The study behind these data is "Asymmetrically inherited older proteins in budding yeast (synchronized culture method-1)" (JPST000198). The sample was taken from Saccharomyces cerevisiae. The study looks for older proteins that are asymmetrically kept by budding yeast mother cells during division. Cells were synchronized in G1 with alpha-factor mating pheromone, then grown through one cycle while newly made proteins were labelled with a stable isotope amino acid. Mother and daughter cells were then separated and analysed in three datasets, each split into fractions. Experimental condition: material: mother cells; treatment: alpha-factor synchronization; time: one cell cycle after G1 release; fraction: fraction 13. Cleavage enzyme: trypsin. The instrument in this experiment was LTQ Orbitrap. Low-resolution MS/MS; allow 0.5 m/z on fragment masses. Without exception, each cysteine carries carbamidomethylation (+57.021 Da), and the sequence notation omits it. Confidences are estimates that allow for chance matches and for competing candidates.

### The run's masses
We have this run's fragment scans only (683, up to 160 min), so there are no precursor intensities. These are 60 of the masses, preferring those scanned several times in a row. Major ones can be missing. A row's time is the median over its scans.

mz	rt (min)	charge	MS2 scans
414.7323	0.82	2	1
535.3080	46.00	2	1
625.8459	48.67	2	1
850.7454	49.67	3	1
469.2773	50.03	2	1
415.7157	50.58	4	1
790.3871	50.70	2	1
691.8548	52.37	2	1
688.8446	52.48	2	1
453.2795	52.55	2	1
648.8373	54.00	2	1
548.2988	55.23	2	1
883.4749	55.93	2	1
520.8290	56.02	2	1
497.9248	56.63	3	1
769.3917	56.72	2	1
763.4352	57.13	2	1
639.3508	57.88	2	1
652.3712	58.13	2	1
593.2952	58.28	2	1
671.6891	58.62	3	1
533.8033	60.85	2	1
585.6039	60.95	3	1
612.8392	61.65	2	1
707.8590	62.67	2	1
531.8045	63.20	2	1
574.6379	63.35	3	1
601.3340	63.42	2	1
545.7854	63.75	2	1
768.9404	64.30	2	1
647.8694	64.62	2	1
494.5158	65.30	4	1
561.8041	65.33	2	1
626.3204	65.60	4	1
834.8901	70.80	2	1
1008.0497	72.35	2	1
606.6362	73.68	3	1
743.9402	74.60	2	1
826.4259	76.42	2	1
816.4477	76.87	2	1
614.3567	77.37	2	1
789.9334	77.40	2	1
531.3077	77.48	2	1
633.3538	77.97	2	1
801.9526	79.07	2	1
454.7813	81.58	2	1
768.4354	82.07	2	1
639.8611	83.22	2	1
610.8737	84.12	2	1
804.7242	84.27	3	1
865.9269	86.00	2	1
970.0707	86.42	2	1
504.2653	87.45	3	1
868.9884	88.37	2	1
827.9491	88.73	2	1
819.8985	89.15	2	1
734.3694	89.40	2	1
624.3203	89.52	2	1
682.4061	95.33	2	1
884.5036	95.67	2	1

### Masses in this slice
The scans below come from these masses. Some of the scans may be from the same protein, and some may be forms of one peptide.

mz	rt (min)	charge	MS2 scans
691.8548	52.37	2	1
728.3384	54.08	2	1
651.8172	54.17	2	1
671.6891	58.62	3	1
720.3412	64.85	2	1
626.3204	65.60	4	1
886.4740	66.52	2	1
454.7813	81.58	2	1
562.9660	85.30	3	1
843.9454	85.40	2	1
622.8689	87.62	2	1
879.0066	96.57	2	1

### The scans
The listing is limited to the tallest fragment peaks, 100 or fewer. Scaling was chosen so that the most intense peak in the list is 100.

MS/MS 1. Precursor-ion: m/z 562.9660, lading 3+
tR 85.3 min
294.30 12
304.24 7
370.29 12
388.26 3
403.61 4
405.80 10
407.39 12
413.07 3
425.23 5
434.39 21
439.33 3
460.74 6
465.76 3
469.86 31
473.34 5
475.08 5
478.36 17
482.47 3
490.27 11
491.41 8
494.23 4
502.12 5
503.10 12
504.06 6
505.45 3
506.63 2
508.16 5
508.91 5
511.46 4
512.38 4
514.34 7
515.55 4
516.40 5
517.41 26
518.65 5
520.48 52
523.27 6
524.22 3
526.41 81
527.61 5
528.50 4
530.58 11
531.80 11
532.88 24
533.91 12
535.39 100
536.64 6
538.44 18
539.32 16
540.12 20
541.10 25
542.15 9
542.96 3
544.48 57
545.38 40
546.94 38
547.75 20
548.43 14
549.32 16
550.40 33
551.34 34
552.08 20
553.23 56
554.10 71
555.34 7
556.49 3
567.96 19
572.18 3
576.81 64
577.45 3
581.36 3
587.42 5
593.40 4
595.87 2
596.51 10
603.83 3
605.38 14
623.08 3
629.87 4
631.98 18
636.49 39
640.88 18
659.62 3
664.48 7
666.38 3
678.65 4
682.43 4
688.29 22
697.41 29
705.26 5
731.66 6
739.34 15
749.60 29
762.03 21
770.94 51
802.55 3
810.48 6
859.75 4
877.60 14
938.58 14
Sequences that fit:
1) HDTAGSIGAGALTGALFK - confident, 99%
Fragment matches: y(2) (294.30), b(8) 2+ (370.29), b(9) 2+ (405.80), y(3) (407.39), b(4) (425.23), b(10) 2+ (434.39), b(11) 2+ (469.86), y(4) (478.36), y(5)-H2O or b(12)-H2O 2+ (517.41), b(12) 2+ (526.41), y(5) (535.39), b(13)-H2O 2+ (567.96), b(13) 2+ (576.81), b(14)-H2O 2+ (596.51), b(14) 2+ (605.38), y(14) 2+ or b(15)-H2O 2+ (631.98), y(6) (636.49), b(15) 2+ (640.88), b(7) (682.43), b(16) 2+ (697.41), b(8) (739.34), y(7) (749.60), b(17)-H2O 2+ (762.03), b(17) 2+ (770.94), b(9) (810.48), y(9) (877.60), b(11) (938.58)

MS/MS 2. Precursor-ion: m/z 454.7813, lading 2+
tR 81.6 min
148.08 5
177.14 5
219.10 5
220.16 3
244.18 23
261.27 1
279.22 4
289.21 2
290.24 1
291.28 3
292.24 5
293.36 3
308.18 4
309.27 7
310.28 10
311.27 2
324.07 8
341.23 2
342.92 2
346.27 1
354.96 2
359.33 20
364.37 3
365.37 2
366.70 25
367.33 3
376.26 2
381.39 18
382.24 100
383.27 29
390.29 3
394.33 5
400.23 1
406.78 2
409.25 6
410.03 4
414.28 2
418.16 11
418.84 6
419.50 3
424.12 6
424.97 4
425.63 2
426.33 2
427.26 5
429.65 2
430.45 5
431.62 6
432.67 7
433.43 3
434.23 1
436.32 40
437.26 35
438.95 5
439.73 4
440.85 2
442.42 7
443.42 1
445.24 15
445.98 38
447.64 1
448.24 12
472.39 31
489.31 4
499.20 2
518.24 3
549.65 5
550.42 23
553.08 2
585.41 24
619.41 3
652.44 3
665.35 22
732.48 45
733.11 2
Sequences that fit: unknown

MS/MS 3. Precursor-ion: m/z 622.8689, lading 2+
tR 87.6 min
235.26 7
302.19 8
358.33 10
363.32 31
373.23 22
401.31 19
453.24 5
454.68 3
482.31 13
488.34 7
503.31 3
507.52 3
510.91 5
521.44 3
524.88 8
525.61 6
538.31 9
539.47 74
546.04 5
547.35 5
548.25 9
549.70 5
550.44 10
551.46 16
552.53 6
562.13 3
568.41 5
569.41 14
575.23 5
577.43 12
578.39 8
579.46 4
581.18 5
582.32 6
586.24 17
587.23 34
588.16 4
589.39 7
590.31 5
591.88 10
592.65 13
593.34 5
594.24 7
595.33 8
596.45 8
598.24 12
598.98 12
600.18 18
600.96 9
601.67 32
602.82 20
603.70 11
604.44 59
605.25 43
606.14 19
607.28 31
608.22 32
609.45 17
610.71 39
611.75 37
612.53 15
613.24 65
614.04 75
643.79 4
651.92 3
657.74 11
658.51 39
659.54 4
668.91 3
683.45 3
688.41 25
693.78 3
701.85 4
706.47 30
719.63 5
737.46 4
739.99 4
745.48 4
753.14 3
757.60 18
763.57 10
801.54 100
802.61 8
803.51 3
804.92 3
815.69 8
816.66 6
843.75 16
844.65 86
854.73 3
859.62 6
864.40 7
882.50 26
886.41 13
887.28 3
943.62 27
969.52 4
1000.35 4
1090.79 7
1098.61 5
Sequences that fit: no confident match

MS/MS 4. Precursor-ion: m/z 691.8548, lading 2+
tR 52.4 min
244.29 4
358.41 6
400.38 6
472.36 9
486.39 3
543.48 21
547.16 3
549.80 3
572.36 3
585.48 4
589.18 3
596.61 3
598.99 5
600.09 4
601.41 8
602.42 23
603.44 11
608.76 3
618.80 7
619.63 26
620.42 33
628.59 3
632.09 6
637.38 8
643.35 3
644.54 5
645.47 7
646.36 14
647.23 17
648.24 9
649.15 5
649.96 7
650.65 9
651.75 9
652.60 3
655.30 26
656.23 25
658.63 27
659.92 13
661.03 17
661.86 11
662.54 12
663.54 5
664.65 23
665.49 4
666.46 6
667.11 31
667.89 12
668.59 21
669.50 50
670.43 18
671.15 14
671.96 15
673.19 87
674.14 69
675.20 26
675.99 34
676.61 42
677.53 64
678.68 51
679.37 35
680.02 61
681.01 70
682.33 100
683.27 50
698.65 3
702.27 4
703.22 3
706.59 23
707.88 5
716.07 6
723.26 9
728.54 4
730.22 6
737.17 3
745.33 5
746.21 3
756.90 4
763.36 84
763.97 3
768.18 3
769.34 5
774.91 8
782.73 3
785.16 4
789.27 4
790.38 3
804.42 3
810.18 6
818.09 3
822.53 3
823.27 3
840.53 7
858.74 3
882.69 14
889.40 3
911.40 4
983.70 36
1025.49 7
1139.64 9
Sequences that fit: no reliable match

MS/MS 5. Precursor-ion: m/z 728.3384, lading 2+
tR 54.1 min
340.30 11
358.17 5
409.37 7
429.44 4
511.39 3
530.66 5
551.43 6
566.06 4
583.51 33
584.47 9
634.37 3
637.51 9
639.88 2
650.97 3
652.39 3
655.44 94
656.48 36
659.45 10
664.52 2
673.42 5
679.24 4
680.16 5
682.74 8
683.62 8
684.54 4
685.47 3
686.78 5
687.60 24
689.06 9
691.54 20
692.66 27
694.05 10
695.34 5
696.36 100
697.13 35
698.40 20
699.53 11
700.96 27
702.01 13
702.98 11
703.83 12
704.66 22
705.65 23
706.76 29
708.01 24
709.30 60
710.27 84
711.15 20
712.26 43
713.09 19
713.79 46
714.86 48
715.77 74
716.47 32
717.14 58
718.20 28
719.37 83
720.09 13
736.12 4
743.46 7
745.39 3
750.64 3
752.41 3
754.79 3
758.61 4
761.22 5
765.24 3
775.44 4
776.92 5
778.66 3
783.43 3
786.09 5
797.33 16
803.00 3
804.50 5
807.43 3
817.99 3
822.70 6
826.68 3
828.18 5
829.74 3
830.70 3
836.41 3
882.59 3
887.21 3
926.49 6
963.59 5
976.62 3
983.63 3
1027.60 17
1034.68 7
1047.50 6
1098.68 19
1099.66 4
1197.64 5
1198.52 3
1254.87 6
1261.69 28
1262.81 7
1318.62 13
Sequences that fit:
1) HGYATEVM[+15.9949]AASFR - probable, 90%
Fragment matches: b(3)-H2O (340.30), b(3) (358.17), y(3) (409.37), y(5) (551.43), b(6) (659.45), y(6) (698.40), y(6) isotope (699.53), precursor-H2O 2+ (719.37), y(7) (797.33), y(8) (926.49), b(9) (976.62), y(9) (1027.60), b(10) (1047.50), y(10) (1098.68), y(10) isotope (1099.66), y(11) (1261.69), y(11) isotope (1262.81), y(12) (1318.62)

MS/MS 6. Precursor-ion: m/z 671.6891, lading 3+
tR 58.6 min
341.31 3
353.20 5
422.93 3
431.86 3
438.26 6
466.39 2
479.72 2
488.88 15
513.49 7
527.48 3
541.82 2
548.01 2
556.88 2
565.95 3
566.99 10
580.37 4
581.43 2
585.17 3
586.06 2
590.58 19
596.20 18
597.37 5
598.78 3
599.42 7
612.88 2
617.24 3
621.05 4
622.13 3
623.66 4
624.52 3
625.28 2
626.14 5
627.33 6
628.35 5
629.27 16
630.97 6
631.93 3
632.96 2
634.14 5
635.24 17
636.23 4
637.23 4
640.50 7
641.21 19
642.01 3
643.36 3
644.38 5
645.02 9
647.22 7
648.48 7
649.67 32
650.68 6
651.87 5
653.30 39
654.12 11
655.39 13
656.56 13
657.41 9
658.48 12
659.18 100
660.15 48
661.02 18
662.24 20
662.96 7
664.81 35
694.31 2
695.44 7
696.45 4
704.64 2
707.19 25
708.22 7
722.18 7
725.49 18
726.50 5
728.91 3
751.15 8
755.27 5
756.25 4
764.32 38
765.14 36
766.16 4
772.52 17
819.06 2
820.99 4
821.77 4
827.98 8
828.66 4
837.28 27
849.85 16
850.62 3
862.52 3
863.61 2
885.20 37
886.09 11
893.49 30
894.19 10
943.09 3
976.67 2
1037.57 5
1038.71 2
Sequences that fit:
1) NLIETHITDNHPDLRPK - confident, 99%
Fragment matches: b(3) (341.31), y(8) 2+ (488.88), y(4) (513.49), y(15) 3+ (596.20), b(11) 2+ (645.02), y(11) 2+ (653.30), y(6) (725.49), y(6) isotope (726.50), b(13) 2+ (751.15), y(13) 2+ (772.52), y(14) 2+ (837.28), y(7) (862.52), y(7) isotope (863.61), y(15) 2+ (893.49), y(8) (976.67), b(9) (1037.57), b(9) isotope (1038.71)

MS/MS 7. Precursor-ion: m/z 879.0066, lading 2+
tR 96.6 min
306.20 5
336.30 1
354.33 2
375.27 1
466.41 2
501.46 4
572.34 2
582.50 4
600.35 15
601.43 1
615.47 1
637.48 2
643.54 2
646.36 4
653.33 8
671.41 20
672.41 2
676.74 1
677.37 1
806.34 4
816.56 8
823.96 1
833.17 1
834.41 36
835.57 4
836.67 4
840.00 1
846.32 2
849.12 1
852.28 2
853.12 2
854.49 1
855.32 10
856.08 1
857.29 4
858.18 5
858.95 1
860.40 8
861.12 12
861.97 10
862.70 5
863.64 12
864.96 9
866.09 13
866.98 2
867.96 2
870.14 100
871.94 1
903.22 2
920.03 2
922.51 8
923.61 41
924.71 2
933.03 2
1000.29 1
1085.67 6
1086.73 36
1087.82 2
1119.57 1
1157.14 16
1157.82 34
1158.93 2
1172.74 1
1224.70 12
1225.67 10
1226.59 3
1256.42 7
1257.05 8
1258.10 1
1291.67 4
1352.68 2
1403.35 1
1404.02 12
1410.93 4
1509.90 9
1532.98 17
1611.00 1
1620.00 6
Sequences that fit: no reliable match

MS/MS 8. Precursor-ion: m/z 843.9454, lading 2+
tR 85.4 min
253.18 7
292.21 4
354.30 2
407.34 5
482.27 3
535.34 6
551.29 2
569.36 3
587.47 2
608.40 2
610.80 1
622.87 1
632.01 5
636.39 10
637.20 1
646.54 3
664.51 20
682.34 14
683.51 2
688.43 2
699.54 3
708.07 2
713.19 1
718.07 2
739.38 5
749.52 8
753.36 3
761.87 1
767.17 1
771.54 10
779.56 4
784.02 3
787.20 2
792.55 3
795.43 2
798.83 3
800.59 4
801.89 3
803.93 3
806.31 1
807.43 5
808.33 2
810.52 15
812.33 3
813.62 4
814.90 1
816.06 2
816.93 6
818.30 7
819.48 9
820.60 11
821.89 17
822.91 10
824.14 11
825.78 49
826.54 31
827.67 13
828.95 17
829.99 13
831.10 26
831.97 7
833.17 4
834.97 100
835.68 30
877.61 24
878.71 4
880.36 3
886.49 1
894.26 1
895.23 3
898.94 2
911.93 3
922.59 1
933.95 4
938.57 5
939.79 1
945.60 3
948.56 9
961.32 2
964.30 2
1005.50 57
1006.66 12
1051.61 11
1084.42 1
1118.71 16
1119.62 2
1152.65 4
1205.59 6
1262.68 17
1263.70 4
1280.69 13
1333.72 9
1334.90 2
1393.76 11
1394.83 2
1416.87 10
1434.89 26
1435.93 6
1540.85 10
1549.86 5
Same neutral mass as scan 1, at another charge and at about the same time. Recurring here: scan 1's b(8), b(9), b(11), y(3), y(5), y(6), y(7) and y(9).
Sequences that fit:
1) HDTAGSIGAGALTGALFK - confident, 99%
Fragment matches: b(2) (253.18), y(3) (407.34), b(5) (482.27), y(5) (535.34), b(6)-H2O (551.29), b(6) (569.36), y(6) (636.39), y(6) isotope (637.20), b(7) (682.34), b(7) isotope (683.51), b(8) (739.38), y(7) (749.52), b(9)-H2O (792.55), b(9) (810.52), y(8) (820.60), precursor-H2O 2+ (834.97), y(9) (877.61), y(9) isotope (878.71), b(11) (938.57), y(10) (948.56), y(11) (1005.50), y(11) isotope (1006.66), b(12) (1051.61), y(12) (1118.71), y(12) isotope (1119.62), b(13) (1152.65), y(14) or b(15)-H2O (1262.68), b(15) (1280.69), y(15) (1333.72), y(15) isotope (1334.90), b(16) (1393.76), b(16) isotope (1394.83), y(16)-H2O (1416.87), y(16) (1434.89), y(16) isotope (1435.93), b(17) (1540.85), y(17) (1549.86)

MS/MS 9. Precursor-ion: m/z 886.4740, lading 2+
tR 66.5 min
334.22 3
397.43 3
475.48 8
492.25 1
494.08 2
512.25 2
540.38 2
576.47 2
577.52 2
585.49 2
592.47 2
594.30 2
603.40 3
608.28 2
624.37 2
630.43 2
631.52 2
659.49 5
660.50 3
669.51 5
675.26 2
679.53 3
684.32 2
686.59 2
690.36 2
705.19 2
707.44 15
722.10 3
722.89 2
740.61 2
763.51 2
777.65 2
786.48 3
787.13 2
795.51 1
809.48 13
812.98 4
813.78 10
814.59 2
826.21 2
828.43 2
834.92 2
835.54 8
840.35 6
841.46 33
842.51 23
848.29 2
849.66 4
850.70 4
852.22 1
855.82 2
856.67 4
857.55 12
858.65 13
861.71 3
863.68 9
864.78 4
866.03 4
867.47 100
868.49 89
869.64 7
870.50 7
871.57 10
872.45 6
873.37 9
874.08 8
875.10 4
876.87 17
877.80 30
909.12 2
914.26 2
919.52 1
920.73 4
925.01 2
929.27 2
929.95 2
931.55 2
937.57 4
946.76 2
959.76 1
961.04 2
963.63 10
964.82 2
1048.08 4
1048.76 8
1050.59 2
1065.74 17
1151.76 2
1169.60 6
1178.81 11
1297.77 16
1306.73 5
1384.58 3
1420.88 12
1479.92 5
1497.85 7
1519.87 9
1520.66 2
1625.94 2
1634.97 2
Sequences that fit: unidentified

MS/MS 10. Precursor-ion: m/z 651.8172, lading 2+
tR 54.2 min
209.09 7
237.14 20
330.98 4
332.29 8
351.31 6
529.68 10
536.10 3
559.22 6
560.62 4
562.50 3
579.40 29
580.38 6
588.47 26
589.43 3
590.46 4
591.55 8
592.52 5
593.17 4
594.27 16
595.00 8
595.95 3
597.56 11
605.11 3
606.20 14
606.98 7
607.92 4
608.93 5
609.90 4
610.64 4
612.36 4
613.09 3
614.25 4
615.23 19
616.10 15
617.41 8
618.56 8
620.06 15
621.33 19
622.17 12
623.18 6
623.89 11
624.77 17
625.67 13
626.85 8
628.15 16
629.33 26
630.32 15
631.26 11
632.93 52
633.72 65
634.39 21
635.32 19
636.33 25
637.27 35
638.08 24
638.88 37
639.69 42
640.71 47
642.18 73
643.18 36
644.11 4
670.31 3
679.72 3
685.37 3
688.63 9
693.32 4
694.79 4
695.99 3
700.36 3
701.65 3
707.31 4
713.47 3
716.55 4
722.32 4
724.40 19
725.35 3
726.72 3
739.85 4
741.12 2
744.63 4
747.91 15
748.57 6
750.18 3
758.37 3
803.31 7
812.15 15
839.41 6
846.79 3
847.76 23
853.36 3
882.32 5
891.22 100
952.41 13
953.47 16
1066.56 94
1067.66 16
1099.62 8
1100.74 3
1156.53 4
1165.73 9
Sequences that fit:
1) HVLNDCNVFGK - confident, 98%
Fragment matches: a(2) (209.09), b(2) (237.14), b(3)-H2O (332.29), y(3) (351.31), b(5) (579.40), b(5) isotope (580.38), b(6)-NH3 (722.32), y(6) (724.40), y(6) isotope (725.35), y(7) (839.41), b(7) (853.36), b(8) (952.41), y(8) (953.47), y(9) (1066.56), y(9) isotope (1067.66), b(9) (1099.62), b(9) isotope (1100.74), b(10) (1156.53), y(10) (1165.73)

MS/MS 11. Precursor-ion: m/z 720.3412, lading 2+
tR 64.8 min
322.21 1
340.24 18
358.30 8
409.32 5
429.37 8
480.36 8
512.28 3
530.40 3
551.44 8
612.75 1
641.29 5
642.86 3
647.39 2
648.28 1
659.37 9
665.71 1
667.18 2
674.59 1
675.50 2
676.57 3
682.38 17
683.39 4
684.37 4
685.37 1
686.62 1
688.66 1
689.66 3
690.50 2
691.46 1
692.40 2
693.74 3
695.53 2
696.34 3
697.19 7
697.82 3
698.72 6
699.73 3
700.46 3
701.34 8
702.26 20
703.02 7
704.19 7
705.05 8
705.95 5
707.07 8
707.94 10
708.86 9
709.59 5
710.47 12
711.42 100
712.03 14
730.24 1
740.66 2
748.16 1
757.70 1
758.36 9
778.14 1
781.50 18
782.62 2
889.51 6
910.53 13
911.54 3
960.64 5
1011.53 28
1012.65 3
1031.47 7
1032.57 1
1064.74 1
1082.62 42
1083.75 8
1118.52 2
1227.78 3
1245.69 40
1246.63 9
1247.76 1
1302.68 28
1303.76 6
Relative to scan 5, this peptide measures about 15.99 Da lighter. Recurring here: scan 5's b(3), b(6), y(3) and y(5). Moved by the same mass: scan 5's b(9) to 960.64, b(10) to 1031.47, y(6) to 682.38, y(7) to 781.50, y(8) to 910.53.
Sequences that fit:
1) HGYATEVMAASFR - confident, 99%
Fragment matches: b(3)-H2O (340.24), b(3) (358.30), y(3) (409.32), b(4) (429.37), y(4) (480.36), b(5)-H2O (512.28), b(5) (530.40), y(5) (551.44), b(6)-H2O (641.29), b(6) (659.37), y(6) (682.38), y(6) isotope (683.39), precursor-H2O 2+ (711.42), b(7) (758.36), y(7) (781.50), y(7) isotope (782.62), b(8) (889.51), y(8) (910.53), y(8) isotope (911.54), b(9) (960.64), y(9) (1011.53), y(9) isotope (1012.65), b(10) (1031.47), b(10) isotope (1032.57), y(10) (1082.62), y(10) isotope (1083.75), y(11)-H2O (1227.78), y(11) (1245.69), y(11) isotope (1246.63), y(12) (1302.68), y(12) isotope (1303.76)

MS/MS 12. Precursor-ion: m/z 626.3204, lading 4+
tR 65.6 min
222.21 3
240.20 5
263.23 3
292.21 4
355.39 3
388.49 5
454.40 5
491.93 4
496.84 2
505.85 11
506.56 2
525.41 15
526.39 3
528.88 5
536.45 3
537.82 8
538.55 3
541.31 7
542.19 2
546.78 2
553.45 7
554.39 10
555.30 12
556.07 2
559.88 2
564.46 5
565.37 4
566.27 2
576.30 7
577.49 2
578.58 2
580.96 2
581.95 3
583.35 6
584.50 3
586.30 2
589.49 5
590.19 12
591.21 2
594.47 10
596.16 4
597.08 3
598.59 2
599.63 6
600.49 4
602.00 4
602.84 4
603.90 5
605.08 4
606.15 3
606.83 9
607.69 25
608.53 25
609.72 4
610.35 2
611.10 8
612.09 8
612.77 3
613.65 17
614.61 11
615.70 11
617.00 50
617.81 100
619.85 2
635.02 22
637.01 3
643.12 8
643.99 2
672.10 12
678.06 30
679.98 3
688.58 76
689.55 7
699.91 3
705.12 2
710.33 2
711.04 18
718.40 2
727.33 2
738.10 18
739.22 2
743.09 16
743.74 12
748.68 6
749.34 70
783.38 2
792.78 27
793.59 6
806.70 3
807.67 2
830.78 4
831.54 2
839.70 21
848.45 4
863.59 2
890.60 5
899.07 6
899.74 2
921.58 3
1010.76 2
Sequences that fit:
1) EK[+6.0201]DVEGLNHVYYQNLYHNVR[+6.0201] - confident, 99%
Fragment matches: y(8) 2+ (525.41), b(10)-H2O 2+ (555.30), b(5)-NH3 (590.19), b(5)-NH3 isotope (591.21), y(9) 2+ (606.83), y(10) 2+ (688.58), y(11) 2+ (738.10), a(7) (749.34), b(14)-H2O 2+ (839.70), y(7) (921.58)

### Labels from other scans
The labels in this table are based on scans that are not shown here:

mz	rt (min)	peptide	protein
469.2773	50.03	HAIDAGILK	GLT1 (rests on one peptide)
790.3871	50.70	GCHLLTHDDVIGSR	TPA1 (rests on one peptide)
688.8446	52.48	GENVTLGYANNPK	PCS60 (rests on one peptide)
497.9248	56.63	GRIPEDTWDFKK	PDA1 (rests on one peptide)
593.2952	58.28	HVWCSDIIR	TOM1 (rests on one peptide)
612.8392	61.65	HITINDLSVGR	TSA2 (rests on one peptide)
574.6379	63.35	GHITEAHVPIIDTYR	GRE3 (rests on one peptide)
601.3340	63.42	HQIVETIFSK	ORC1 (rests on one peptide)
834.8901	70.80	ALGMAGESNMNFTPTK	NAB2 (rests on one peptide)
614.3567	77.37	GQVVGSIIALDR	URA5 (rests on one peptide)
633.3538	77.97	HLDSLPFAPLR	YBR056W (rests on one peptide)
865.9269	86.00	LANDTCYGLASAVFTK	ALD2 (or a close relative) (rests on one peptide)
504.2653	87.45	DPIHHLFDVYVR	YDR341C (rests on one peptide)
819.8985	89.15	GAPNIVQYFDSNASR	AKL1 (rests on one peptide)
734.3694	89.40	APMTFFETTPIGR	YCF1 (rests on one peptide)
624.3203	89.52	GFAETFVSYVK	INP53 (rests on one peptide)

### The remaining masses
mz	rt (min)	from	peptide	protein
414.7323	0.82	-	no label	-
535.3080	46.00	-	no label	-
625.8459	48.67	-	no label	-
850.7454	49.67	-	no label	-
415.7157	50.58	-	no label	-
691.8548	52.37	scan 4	no label	-
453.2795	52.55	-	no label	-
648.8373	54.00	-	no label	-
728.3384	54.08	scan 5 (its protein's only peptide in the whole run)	HGYATEVM[+15.9949]AASFR	NQM1 (rests on one peptide)
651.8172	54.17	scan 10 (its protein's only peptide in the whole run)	HVLNDCNVFGK	CWC27 (rests on one peptide)
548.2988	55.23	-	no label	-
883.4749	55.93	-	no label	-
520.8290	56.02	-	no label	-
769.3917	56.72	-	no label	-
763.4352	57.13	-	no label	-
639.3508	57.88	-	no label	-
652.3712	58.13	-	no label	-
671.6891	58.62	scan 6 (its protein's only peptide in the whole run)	NLIETHITDNHPDLRPK	SAP30 (rests on one peptide)
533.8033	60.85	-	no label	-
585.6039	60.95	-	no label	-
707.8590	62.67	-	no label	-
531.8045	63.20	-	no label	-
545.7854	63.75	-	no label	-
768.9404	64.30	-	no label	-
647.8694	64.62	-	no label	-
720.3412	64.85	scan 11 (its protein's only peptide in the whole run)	HGYATEVMAASFR	NQM1 (rests on one peptide)
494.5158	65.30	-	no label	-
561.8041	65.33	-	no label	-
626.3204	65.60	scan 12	EK[+6.0201]DVEGLNHVYYQNLYHNVR[+6.0201]	MTD1
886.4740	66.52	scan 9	no label	-
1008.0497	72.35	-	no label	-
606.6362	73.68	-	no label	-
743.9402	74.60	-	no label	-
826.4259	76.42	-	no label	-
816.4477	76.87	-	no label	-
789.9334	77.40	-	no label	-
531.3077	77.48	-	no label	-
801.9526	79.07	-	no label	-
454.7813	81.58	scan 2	no label	-
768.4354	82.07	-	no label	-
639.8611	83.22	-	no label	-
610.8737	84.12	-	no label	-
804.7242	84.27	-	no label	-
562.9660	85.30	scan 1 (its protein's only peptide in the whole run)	HDTAGSIGAGALTGALFK	TIM23 (rests on one peptide)
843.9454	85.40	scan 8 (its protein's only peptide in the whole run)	HDTAGSIGAGALTGALFK	TIM23 (rests on one peptide)
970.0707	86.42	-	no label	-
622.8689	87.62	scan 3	no label	-
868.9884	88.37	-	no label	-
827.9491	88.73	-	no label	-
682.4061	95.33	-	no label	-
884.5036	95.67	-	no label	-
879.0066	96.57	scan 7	no label	-